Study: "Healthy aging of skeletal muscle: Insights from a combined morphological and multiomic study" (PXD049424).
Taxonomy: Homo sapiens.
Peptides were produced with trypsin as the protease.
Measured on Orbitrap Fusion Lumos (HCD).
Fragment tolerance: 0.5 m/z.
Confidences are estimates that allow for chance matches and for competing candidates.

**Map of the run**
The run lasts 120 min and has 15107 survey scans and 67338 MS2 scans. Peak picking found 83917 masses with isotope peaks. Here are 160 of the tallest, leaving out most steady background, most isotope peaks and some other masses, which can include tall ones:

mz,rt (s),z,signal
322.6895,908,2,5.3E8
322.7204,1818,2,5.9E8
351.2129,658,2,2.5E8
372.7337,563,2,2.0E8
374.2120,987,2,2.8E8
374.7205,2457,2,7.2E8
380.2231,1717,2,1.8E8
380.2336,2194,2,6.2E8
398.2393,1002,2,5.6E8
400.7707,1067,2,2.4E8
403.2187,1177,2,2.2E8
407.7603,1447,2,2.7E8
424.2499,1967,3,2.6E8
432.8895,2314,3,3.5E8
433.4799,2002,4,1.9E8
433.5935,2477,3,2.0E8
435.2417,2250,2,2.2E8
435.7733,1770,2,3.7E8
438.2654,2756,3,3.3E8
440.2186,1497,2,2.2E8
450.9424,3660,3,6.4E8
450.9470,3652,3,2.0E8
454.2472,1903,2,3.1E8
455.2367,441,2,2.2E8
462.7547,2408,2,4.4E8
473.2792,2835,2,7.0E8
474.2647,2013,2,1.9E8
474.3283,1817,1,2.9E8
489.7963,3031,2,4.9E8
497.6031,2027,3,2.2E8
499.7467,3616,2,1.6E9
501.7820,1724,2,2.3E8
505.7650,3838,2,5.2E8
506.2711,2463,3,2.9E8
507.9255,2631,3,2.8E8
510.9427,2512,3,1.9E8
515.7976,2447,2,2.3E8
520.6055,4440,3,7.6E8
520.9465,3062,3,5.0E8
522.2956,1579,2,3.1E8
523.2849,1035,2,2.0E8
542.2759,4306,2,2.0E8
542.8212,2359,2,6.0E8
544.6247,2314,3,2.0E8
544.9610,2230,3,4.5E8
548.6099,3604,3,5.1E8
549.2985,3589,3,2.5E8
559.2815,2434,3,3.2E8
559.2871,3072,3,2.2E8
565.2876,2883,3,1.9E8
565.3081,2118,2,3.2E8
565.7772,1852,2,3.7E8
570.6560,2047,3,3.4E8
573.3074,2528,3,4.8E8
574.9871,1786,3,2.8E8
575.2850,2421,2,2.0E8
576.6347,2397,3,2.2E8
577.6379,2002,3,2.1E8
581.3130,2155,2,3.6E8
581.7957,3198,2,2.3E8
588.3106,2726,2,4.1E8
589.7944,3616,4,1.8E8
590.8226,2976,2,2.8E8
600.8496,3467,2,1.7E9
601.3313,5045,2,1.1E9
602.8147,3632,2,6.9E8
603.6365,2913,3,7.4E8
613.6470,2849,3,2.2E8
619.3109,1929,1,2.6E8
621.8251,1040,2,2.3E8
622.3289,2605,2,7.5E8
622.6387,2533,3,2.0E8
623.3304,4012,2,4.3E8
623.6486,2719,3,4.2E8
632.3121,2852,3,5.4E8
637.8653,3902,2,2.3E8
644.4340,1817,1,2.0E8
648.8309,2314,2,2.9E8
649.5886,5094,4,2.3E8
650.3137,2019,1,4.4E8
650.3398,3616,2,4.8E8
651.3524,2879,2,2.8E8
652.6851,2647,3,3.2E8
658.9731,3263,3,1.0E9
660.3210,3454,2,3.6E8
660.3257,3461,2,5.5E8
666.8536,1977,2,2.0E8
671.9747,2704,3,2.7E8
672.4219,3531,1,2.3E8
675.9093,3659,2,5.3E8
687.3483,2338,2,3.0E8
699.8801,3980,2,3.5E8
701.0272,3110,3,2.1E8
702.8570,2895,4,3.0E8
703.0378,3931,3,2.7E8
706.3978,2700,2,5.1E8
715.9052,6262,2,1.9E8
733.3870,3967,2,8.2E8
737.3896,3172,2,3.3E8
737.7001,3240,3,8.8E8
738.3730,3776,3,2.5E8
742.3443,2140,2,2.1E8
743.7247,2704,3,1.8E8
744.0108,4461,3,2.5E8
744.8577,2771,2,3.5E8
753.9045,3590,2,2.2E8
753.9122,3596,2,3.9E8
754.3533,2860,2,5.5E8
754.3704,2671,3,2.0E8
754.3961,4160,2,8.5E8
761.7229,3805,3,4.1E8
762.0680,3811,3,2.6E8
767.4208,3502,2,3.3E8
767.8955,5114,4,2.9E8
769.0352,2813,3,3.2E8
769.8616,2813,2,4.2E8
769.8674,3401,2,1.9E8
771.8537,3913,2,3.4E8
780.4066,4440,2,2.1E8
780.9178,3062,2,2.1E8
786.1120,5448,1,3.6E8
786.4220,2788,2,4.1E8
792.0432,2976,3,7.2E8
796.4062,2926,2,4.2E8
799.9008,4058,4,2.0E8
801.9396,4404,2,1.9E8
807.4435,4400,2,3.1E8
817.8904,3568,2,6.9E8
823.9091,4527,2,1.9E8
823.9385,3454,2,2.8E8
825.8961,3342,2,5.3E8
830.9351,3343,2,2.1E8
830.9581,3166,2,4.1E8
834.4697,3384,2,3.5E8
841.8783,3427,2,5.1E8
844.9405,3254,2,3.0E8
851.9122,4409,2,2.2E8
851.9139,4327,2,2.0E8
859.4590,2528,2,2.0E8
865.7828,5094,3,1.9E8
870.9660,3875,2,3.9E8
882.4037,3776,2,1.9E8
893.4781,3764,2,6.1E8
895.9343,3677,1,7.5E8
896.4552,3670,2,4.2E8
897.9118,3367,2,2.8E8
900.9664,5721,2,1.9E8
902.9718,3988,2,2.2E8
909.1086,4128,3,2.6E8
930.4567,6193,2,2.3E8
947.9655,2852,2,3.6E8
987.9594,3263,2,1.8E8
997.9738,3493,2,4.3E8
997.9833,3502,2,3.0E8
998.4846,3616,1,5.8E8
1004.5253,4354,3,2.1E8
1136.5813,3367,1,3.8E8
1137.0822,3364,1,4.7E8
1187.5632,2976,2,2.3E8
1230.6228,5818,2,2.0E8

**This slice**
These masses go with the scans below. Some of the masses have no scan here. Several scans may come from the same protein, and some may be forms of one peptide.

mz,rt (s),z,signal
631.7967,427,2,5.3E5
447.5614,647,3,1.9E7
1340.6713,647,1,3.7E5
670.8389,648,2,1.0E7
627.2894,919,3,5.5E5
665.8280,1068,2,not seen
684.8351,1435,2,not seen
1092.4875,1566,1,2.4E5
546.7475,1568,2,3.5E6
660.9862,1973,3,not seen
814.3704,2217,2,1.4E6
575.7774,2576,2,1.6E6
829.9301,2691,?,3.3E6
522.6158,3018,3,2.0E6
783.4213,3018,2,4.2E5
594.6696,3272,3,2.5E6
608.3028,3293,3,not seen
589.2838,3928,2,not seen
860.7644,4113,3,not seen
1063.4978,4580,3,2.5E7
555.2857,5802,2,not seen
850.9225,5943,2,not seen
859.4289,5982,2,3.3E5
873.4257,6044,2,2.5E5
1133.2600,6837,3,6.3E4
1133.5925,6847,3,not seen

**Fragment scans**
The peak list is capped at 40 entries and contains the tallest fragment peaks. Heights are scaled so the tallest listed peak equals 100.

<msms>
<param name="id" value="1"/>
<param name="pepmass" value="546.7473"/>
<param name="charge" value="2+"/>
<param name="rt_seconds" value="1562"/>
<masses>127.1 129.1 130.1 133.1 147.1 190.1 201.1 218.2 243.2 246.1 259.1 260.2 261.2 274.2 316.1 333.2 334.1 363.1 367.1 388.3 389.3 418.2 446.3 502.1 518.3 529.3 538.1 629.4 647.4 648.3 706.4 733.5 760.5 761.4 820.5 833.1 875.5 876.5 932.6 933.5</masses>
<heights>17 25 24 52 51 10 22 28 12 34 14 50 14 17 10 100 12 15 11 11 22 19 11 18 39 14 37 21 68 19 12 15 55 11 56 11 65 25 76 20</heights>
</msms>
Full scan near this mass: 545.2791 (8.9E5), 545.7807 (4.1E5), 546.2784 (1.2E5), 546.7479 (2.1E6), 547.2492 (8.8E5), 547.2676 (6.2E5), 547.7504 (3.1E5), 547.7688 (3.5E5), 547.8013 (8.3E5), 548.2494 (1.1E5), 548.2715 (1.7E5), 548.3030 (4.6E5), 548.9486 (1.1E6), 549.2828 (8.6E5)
Rank 1: C(cam)GDLEEELK
Estimated confidence: almost certain, 99%
Other candidates: none close
Ion assignments:
129.1: y1-H2O
133.1: a1
147.1: y1
190.1: a2
218.2: b2
243.2: y2-NH3
260.2: y2
333.2: b3
389.3: y3
418.2: a4
446.3: b4
518.3: y4
538.1: precursor-H2O++
629.4: y5-H2O
647.4: y5
648.3: y5 M+1
760.5: y6
761.4: y6 M+1
875.5: y7
876.5: y7 M+1
932.6: y8
933.5: y8 M+1

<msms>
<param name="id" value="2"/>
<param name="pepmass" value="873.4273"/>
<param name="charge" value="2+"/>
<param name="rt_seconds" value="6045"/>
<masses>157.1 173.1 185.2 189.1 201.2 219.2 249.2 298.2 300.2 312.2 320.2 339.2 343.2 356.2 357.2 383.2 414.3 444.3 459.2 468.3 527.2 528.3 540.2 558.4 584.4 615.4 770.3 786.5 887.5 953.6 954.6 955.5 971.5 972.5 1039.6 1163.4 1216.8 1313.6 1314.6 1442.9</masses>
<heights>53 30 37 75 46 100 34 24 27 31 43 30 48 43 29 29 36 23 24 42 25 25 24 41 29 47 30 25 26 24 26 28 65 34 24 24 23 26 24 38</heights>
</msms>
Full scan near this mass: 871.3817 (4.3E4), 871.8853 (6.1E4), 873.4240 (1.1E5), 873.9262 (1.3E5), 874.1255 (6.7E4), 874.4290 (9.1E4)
Rank 1: AIS(fo)EELDNALNDITSL
Estimated confidence: more likely than not, 75%
Other candidates: (fo)-AISEELDNALNDITSL (less likely, 15%)
Positional isomers that this scan does not fully resolve.
Ion assignments, assuming the first:
157.1: a2
185.2: b2
201.2: y2-H2O
219.2: y2
300.2: b3
320.2: y3
540.2: b5-H2O
558.4: b5
786.5: b7
971.5: b9
972.5: b9 M+1
1313.6: b12
1314.6: b12 M+1

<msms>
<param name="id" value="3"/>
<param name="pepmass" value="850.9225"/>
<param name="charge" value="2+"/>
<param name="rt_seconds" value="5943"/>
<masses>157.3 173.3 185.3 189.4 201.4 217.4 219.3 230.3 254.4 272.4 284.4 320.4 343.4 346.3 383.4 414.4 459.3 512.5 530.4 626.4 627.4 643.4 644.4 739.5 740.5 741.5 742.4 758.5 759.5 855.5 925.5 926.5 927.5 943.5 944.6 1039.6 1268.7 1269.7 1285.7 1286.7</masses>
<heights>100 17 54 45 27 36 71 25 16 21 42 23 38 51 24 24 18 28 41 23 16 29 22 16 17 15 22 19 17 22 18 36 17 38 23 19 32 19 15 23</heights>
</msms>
Rank 1: AISEELDN(-nh3)ALNDITSL
Estimated confidence: more likely than not, 75%
Other candidates: none close
Ion assignments:
157.3: a2
185.3: b2
219.3: y2
254.4: b3-H2O
272.4: b3
320.4: y3
383.4: b4-H2O
512.5: b5-H2O
530.4: b5
626.4: b6-NH3
643.4: b6
740.5: b7-H2O
758.5: b7
855.5: b8
925.5: y9-H2O
926.5: b9
927.5: b9 M+1
943.5: y9
944.6: y9 M+1
1039.6: b10
1268.7: b12
1269.7: b12 M+1

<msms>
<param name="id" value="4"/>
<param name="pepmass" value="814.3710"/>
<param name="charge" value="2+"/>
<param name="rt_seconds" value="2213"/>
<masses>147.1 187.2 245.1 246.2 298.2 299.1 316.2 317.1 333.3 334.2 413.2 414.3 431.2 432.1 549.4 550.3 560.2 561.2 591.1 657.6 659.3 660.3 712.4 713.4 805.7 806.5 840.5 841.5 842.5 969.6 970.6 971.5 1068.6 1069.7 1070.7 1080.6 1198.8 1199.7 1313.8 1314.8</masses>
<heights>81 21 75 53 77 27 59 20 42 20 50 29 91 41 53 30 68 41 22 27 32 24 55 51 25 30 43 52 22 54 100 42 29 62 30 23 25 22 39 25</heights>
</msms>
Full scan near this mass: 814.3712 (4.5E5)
Rank 1: (fo)-GTEDEVEKYSESVK
Estimated confidence: highly likely, 85%
Other candidates: none close
Ion assignments:
147.1: y1
187.2: b2
298.2: b3-H2O
316.2: b3
333.3: y3
413.2: b4-H2O
431.2: b4
549.4: y5
560.2: b5
659.3: b6
712.4: y6
805.7: precursor-H2O++
840.5: y7
969.6: y8
1068.6: y9

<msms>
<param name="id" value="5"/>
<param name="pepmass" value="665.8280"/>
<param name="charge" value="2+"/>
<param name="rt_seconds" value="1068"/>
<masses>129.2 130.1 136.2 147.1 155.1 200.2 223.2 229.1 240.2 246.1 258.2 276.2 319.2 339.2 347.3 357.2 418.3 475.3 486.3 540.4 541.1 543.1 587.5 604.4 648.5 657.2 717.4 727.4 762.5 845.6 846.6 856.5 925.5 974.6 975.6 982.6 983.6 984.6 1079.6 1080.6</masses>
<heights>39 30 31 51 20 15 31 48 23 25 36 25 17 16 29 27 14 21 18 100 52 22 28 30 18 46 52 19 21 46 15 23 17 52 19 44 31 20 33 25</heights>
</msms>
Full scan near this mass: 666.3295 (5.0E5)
Rank 1: (fo)-EAQEKLEQAEK
Estimated confidence: highly likely, 85%
Other candidates: none close
Ion assignments:
129.2: y1-H2O
147.1: y1
229.1: b2
258.2: y2-H2O
276.2: y2
339.2: b3-H2O
347.3: y3
357.2: b3
475.3: y4
486.3: b4
587.5: y10++
604.4: y5
657.2: precursor-H2O++
717.4: y6
727.4: b6
845.6: y7
846.6: y7 M+1
856.5: b7
974.6: y8
975.6: y8 M+1
984.6: b8

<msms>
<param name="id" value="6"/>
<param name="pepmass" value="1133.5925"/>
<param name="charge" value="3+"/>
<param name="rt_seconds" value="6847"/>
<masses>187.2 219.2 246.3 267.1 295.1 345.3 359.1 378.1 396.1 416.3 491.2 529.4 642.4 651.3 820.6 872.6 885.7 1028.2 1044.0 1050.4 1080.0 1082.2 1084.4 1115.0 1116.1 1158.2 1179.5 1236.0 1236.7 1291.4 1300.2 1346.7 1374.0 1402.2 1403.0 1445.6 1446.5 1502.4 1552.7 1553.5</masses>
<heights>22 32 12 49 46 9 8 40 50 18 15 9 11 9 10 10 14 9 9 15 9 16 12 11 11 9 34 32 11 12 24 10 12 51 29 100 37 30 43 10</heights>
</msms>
Rank 1: YMTISGFQIEETIDRETSGN(deam)LEQLLLAVVK
Estimated confidence: about even, 45%
Other candidates: YMTISGFQIEETIDRETSGNLEQ(deam)LLLAVVK (less likely, 30%)
Positional isomers that this scan does not fully resolve.
Ion assignments, assuming the first:
246.3: y2
267.1: a2
295.1: b2
345.3: y3
378.1: b3-H2O or y7++
396.1: b3
416.3: y4
491.2: b4-H2O
529.4: y5
642.4: y6
1050.4: y19++
1080.0: b19++
1115.0: y20++
1179.5: y21++
1236.0: y22++
1291.4: y23-H2O++
1300.2: y23++
1374.0: y24++
1402.2: y25++
1445.6: y26++
1502.4: y27++
1552.7: y28++

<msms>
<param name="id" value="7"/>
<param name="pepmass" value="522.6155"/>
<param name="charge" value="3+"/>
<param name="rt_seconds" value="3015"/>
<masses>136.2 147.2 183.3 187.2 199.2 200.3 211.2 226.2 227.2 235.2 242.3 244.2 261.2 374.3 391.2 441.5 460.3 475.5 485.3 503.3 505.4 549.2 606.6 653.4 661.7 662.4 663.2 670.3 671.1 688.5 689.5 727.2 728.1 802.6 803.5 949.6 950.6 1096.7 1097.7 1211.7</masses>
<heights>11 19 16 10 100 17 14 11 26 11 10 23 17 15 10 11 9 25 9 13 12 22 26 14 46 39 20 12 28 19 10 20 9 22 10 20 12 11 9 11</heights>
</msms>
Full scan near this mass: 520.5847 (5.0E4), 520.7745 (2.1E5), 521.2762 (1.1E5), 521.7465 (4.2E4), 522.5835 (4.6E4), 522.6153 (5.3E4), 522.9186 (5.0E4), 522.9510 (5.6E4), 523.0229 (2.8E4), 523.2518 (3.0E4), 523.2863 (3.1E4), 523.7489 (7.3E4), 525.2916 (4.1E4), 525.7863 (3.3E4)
Rank 1: LLQDFFNGKELNK
Estimated confidence: almost certain, 99%
Other candidates: none close
Ion assignments:
147.2: y1
199.2: a2
227.2: b2
244.2: y2-NH3
261.2: y2
374.3: y3
475.5: y8++
485.3: y4-H2O or y12+++
503.3: y4
549.2: y9++
606.6: y10++
653.4: b11++
661.7: y11-H2O++ or y11-NH3++
670.3: y11++
688.5: y6
689.5: y6 M+1
727.2: y12++
802.6: y7
803.5: y7 M+1
949.6: y8
950.6: y8 M+1
1096.7: y9
1097.7: y9 M+1
1211.7: y10

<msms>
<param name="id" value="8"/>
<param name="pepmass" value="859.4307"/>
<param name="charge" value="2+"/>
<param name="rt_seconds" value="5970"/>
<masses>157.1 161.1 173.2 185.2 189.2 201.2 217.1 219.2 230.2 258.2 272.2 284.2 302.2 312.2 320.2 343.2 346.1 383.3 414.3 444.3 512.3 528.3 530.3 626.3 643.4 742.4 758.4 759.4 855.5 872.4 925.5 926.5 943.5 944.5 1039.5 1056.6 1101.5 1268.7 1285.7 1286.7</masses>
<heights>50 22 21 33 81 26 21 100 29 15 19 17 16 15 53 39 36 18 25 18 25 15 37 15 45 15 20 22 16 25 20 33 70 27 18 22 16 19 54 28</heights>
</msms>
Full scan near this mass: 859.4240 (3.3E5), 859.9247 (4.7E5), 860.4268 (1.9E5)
Rank 1: AISEELDNALNDITSL
Estimated confidence: almost certain, 99%
Other candidates: none close
Ion assignments:
157.1: a2
185.2: b2
201.2: y2-H2O
219.2: y2
272.2: b3
302.2: y3-H2O
320.2: y3
383.3: b4-H2O
512.3: b5-H2O
530.3: b5
626.3: b6-NH3
643.4: b6
758.4: b7
855.5: b8-NH3
872.4: b8
925.5: b9-H2O
926.5: b9-NH3
943.5: b9
944.5: b9 M+1
1039.5: b10-NH3
1056.6: b10
1268.7: b12-NH3
1285.7: b12
1286.7: b12 M+1

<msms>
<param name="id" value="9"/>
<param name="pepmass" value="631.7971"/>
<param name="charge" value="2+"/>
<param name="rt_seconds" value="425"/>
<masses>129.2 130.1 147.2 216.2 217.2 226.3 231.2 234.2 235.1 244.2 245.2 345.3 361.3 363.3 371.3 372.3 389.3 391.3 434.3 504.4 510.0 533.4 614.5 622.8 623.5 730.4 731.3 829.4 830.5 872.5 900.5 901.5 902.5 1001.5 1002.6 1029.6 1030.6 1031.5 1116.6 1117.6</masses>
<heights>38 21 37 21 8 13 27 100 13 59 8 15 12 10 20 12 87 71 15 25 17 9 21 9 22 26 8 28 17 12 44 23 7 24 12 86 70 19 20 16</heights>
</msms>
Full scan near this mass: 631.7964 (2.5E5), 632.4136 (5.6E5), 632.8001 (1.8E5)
Rank 1: (fo)-SEERAEVAESK
Estimated confidence: about even, 60%
Other candidates: S(fo)EERAEVAESK (less likely, 25%)
Positional isomers that this scan does not fully resolve.
Ion assignments, assuming the first:
129.2: y1-H2O
147.2: y1
216.2: y2-H2O
234.2: y2
245.2: b2
345.3: y3-H2O
363.3: y3
434.3: y4
510.0: y9++
533.4: y5
622.8: precursor-H2O++
730.4: b6
731.3: b6 M+1
829.4: b7
830.5: b7 M+1
872.5: a8 or y8-NH3
900.5: b8
901.5: b8 M+1
1001.5: y9-NH3 or a9
1029.6: b9
1030.6: b9 M+1
1116.6: b10
1117.6: b10 M+1

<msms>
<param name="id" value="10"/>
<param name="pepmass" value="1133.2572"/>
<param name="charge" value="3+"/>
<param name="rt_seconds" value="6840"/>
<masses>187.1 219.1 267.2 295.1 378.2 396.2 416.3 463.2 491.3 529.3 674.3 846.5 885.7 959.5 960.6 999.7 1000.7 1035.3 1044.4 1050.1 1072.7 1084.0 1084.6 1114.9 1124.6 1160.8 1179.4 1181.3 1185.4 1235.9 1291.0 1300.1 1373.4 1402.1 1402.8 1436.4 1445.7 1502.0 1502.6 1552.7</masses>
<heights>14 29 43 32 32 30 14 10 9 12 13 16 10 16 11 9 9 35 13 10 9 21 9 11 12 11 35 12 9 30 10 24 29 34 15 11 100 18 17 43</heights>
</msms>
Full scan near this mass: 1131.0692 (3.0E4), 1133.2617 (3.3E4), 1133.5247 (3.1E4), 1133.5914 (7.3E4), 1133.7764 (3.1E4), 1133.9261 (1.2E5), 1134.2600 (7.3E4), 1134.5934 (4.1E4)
Rank 1: YMTISGFQIEETIDRETSGNLEQLLLAVVK
Estimated confidence: highly likely, 90%
Other candidates: none close
Ion assignments:
267.2: a2
295.1: b2
378.2: y7++ or b3-H2O
396.2: b3
416.3: y4
491.3: b4-H2O
529.3: y5
885.7: y16++
999.7: y18++ or b17-NH3++
1035.3: y28+++
1050.1: y19++
1114.9: y20++
1179.4: y21++
1235.9: y22++
1300.1: y23++
1373.4: y24++
1402.1: y25++
1436.4: y26-H2O++
1445.7: y26++
1502.0: y27++
1552.7: y28++

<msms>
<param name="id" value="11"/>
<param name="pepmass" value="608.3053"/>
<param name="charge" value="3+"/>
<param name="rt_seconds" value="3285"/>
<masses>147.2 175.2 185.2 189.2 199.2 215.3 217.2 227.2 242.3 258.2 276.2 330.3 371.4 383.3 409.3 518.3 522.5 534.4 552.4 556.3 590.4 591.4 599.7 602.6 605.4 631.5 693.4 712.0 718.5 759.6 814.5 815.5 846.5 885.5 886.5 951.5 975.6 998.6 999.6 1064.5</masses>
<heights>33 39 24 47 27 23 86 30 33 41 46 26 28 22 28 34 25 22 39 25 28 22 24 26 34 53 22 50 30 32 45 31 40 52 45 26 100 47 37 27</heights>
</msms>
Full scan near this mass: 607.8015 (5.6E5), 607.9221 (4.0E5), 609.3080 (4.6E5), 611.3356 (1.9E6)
Rank 1: (fo)-EDKYEEEIKLLEEK
Estimated confidence: about even, 55%
Other candidates: EDK(fo)YEEEIKLLEEK (less likely, 25%)
Positional isomers that this scan does not fully resolve.
Ion assignments, assuming the first:
147.2: y1
276.2: y2
383.3: b3-H2O
518.3: y4
556.3: y13+++
602.6: precursor-H2O+++
631.5: y5
693.4: b5
712.0: y11++
759.6: y6
951.5: b7
1064.5: b8

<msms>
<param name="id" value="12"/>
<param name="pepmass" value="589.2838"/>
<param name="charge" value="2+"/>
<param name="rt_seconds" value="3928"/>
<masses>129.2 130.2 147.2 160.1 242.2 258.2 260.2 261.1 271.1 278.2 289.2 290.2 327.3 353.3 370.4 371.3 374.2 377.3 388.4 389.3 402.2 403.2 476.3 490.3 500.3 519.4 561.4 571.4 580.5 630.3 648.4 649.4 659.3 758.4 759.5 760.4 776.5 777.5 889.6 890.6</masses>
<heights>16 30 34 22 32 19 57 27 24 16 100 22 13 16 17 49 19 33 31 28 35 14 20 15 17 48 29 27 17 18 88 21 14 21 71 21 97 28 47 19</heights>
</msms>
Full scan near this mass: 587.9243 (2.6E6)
Rank 1: (fo)-MELQEMQLK
Estimated confidence: about even, 45%
Other candidates: (fo)-MEIQEMQLK (about even, 45%)
The I/L forms fit the peaks equally well.
Ion assignments, assuming the first:
129.2: y1-H2O
130.2: y1-NH3
147.2: y1
160.1: b1
242.2: y2-H2O
260.2: y2 or y4++
271.1: b2-H2O
289.2: b2
371.3: y3-NH3
374.2: a3
388.4: y3
402.2: b3
519.4: y4
580.5: precursor-H2O++
648.4: y5
649.4: y5 M+1
659.3: b5
758.4: y6-H2O
759.5: y6-NH3
760.4: y6-NH3 M+1
776.5: y6
777.5: y6 M+1
889.6: y7
890.6: y7 M+1

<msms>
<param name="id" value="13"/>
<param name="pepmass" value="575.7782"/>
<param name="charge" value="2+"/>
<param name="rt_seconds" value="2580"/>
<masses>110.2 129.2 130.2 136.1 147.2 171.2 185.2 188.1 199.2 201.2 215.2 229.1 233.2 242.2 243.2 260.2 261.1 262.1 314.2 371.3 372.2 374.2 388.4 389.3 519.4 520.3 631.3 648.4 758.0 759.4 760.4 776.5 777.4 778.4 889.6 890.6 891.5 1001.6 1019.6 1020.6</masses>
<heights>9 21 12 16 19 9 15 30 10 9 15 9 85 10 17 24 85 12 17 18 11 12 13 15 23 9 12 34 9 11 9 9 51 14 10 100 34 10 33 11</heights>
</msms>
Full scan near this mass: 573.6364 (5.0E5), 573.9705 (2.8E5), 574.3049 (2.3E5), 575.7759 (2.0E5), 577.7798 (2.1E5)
Rank 1: MELQ(deam)EMQLK
Estimated confidence: about even, 45%
Other candidates: MEIQ(deam)EMQLK (about even, 45%); MELQEMQ(deam)LK (less likely, 5%)
Ion assignments, assuming the first:
129.2: y1-H2O
147.2: y1
233.2: a2
242.2: y2-H2O
243.2: b2-H2O or y2-NH3
260.2: y2
261.1: b2
371.3: y3-NH3
374.2: b3
388.4: y3
389.3: y6++
519.4: y4
520.3: y4 M+1
631.3: y5-NH3
648.4: y5
759.4: y6-H2O
777.4: y6
778.4: y6 M+1
890.6: y7
891.5: y7 M+1
1019.6: y8
1020.6: y8 M+1

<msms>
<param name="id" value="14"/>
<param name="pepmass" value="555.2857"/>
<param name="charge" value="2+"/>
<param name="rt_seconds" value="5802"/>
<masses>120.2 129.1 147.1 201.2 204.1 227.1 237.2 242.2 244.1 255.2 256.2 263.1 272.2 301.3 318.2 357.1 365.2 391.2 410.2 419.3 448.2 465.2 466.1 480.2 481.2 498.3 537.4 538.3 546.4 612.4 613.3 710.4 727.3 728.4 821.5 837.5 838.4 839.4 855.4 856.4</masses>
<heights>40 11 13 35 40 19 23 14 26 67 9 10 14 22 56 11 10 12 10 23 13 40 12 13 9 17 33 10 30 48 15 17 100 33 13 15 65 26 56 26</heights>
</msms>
Rank 1: (fo)-LLQDFFNGK
Estimated confidence: more likely than not, 75%
Other candidates: none close
Ion assignments:
120.2: immonium F
129.1: y1-H2O
147.1: y1
204.1: y2
227.1: a2
237.2: b2-H2O
255.2: b2
301.3: y3-NH3
318.2: y3
365.2: b3-H2O
419.3: y7-H2O++
448.2: y4-NH3
465.2: y4
466.1: y4 M+1
480.2: b4-H2O
498.3: b4
546.4: precursor-H2O++
612.4: y5
613.3: y5 M+1
727.3: y6
728.4: y6 M+1
838.4: y7-NH3
839.4: y7-NH3 M+1
855.4: y7
856.4: y7 M+1

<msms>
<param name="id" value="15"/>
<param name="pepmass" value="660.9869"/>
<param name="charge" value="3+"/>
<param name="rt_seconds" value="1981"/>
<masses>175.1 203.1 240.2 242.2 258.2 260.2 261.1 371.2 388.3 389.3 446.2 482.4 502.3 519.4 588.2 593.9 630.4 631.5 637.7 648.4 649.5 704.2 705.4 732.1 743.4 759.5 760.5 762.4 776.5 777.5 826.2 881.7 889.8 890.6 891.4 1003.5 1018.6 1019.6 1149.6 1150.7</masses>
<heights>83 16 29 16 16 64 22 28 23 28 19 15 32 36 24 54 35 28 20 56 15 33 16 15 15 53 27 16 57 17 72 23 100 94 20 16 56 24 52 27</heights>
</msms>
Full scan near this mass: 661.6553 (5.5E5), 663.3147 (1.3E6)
Rank 1: AMKDEEKMELQEMQLK
Estimated confidence: about even, 50%
Other candidates: AMKDEEKMEIQEMQLK (about even, 50%)
The I/L forms fit the peaks equally well.
Ion assignments, assuming the first:
175.1: a2
203.1: b2
242.2: y2-H2O
260.2: y2
371.2: y3-NH3
388.3: y3
446.2: b4
482.4: b8++
519.4: y4
593.9: y14+++
630.4: y5-H2O or y10-H2O++
637.7: y15+++
648.4: y5
649.5: y5 M+1
704.2: y11++
732.1: b12++
776.5: y6
777.5: y6 M+1
826.2: y13++
889.8: y14++ or y7
1018.6: y8
1019.6: y8 M+1
1149.6: y9
1150.7: y9 M+1

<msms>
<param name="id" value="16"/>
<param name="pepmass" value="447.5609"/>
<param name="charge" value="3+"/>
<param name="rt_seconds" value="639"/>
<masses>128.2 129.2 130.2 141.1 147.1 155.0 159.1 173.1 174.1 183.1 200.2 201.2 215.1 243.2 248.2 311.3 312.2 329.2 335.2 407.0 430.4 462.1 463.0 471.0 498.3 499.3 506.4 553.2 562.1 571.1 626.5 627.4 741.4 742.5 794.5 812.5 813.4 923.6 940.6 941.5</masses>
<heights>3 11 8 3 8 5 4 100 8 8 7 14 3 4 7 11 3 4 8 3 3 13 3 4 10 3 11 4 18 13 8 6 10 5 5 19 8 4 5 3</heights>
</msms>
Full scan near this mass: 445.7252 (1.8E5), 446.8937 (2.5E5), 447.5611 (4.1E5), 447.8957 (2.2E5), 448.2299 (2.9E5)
Rank 1: SLEAQADKYSTK
Estimated confidence: almost certain, 99%
Other candidates: none close
Ion assignments:
129.2: y1-H2O
147.1: y1
173.1: a2
183.1: b2-H2O
201.2: b2
248.2: y2
335.2: y3
407.0: y7++
471.0: y8++
498.3: y4
499.3: y4 M+1
506.4: y9++
562.1: y10-H2O++
571.1: y10++
626.5: y5
741.4: y6
742.5: y6 M+1
812.5: y7
813.4: y7 M+1
940.6: y8
941.5: y8 M+1

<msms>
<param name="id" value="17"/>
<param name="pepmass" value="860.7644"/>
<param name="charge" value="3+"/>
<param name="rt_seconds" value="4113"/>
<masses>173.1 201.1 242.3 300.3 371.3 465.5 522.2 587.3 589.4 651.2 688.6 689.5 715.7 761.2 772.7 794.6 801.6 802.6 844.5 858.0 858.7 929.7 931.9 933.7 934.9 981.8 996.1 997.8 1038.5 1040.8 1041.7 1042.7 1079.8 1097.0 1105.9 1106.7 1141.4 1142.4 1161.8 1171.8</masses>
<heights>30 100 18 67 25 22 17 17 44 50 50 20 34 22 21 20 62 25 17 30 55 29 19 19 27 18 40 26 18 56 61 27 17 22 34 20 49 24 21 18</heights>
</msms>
Rank 1: AEVAESKC(triox)GDLEEELKIVTNNLK
Estimated confidence: highly likely, 90%
Other candidates: none close
Ion assignments:
173.1: a2
201.1: b2
242.3: y2-H2O
300.3: b3
371.3: b4
465.5: y8++
522.2: y9++
587.3: b6
589.4: y5
651.2: y11++
688.6: y6
689.5: y6 M+1
715.7: y12++
761.2: y20+++ or b14-H2O++
801.6: y7
802.6: y7 M+1
858.0: y15++
929.7: y8
933.7: y16++
997.8: y17++
1038.5: b10
1042.7: y9
1105.9: y19++
1141.4: y20++
1171.8: y10

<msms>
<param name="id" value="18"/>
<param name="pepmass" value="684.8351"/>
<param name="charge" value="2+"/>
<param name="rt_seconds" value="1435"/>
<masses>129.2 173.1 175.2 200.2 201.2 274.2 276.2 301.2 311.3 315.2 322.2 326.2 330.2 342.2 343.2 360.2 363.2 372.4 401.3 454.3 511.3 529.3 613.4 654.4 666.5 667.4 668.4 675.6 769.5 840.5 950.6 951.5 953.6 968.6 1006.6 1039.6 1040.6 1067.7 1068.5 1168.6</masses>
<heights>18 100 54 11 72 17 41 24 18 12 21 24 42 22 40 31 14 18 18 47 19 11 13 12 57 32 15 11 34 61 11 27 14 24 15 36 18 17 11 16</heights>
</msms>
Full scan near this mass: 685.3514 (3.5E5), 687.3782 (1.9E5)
Against scan 16, this peptide measures about 27.99 Da heavier. Shared peaks include scan 16's b2. Shifted by that mass: scan 16's y2 to 276.2, y3 to 363.2, y5 to 654.4, y6 to 769.5, y7 to 840.5.
Rank 1: SLEAQADKYST(fo)K
Estimated confidence: more likely than not, 75%
Other candidates: SLEAQADKYS(fo)TK (less likely, 10%)
Positional isomers that this scan does not fully resolve.
Ion assignments, assuming the first:
129.2: y1-H2O
173.1: a2
201.2: b2
276.2: y2
330.2: b3
363.2: y3
401.3: b4
511.3: b5-H2O
529.3: b5
654.4: y5
769.5: y6
840.5: y7
950.6: y8-H2O
951.5: y8-NH3
968.6: y8
1006.6: b9
1039.6: y9
1040.6: y9 M+1
1168.6: y10

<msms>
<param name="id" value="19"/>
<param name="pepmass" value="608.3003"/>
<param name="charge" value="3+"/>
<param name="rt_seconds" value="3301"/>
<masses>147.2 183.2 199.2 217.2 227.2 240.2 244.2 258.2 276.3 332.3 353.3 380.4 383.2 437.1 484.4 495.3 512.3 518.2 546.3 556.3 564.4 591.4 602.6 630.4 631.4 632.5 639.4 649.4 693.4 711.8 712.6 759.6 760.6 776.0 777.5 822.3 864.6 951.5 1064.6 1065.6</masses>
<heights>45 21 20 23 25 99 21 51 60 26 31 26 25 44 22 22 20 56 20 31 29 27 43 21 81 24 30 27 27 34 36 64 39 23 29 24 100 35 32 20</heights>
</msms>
Rank 1: (fo)-EDKYEEEIKLLEEK
Estimated confidence: highly likely, 90%
Other candidates: none close
Ion assignments:
147.2: y1
258.2: y2-H2O
276.3: y2
380.4: y6++
383.2: b3-H2O
437.1: y7++
546.3: b4-H2O
556.3: y13+++
564.4: b4
602.6: precursor-H2O+++
630.4: y10++
631.4: y5
632.5: y5 M+1
693.4: b5
711.8: y11++
759.6: y6
760.6: y6 M+1
776.0: y12++
822.3: b6
951.5: b7
1064.6: b8
1065.6: b8 M+1

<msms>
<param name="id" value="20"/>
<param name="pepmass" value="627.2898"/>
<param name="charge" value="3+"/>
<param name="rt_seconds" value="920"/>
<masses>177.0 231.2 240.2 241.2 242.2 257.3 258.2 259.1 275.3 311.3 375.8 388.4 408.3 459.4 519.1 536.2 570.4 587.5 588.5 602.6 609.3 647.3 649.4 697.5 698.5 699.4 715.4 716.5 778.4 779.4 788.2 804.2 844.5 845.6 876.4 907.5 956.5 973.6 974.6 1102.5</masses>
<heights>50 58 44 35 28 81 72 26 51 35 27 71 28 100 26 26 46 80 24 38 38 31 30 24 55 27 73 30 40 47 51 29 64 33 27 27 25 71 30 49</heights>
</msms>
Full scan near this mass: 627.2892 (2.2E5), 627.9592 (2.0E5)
Rank 1: C(gsh)KQLEEEQQALQK
Estimated confidence: more likely than not, 80%
Other candidates: none close
Ion assignments:
257.3: y2-H2O
275.3: y2
388.4: y3
459.4: y4
519.1: b6++
587.5: y5
588.5: y5 M+1
647.3: b8++ or b3-H2O
715.4: y6
716.5: y6 M+1
778.4: b4
844.5: y7
845.6: y7 M+1
907.5: b5
956.5: y8-NH3
973.6: y8
974.6: y8 M+1
1102.5: y9

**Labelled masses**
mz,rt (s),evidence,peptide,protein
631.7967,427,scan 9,(fo)-SEERAEVAESK (uncertain),"TPM2, if the peptide is right"
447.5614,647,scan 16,SLEAQADKYSTK,TPM2
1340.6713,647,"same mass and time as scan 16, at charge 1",SLEAQADKYSTK,TPM2
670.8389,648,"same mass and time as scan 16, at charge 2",SLEAQADKYSTK,TPM2
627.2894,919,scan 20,C(gsh)KQLEEEQQALQK (uncertain),"TPM2, if the peptide is right"
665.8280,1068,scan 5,(fo)-EAQEKLEQAEK,TPM2
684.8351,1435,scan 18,SLEAQADKYST(fo)K (site uncertain),TPM2
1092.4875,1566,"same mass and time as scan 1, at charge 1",C(cam)GDLEEELK,TPM2 (or a close relative)
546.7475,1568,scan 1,C(cam)GDLEEELK,TPM2 (or a close relative)
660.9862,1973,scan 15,AMKDEEKMELQEMQLK (I or L uncertain),TPM2 (or a close relative)
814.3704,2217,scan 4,(fo)-GTEDEVEKYSESVK,TPM2
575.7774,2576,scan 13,MELQ(deam)EMQLK (site uncertain),TPM2 (or a close relative)
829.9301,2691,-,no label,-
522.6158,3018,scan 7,LLQDFFNGKELNK,HSPA8 (or a close relative)
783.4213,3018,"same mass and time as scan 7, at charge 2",LLQDFFNGKELNK,HSPA8 (or a close relative)
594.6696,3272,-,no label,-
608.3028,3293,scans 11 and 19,(fo)-EDKYEEEIKLLEEK,TPM2
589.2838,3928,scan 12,(fo)-MELQEMQLK (I or L uncertain),TPM2 (or a close relative)
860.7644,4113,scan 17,AEVAESKC(triox)GDLEEELKIVTNNLK,TPM2
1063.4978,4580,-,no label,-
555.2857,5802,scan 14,(fo)-LLQDFFNGK (uncertain),"HSPA8 (or a close relative), if the peptide is right"
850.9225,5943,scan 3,AISEELDN(-nh3)ALNDITSL (uncertain),"TPM2, if the peptide is right"
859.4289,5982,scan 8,AISEELDNALNDITSL,TPM2
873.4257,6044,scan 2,AIS(fo)EELDNALNDITSL (site uncertain),TPM2
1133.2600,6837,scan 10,YMTISGFQIEETIDRETSGNLEQLLLAVVK,ANXA5
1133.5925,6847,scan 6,YMTISGFQIEETIDRETSGN(deam)LEQLLLAVVK (only a guess),"ANXA5, if the peptide is right"

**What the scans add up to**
- Scans 1, 2, 4, 5, 8, 12, 13, 15, 16, 17, 18 and 19: 9 peptides of Tropomyosin beta chain (TPM2, P07951). These scans cover residues 52-76, 134-149, 183-231 and 269-284 of its 284 residues. 3 of the peptides could also come from a close relative. Scans 3, 9, 11 and 20 may belong here too.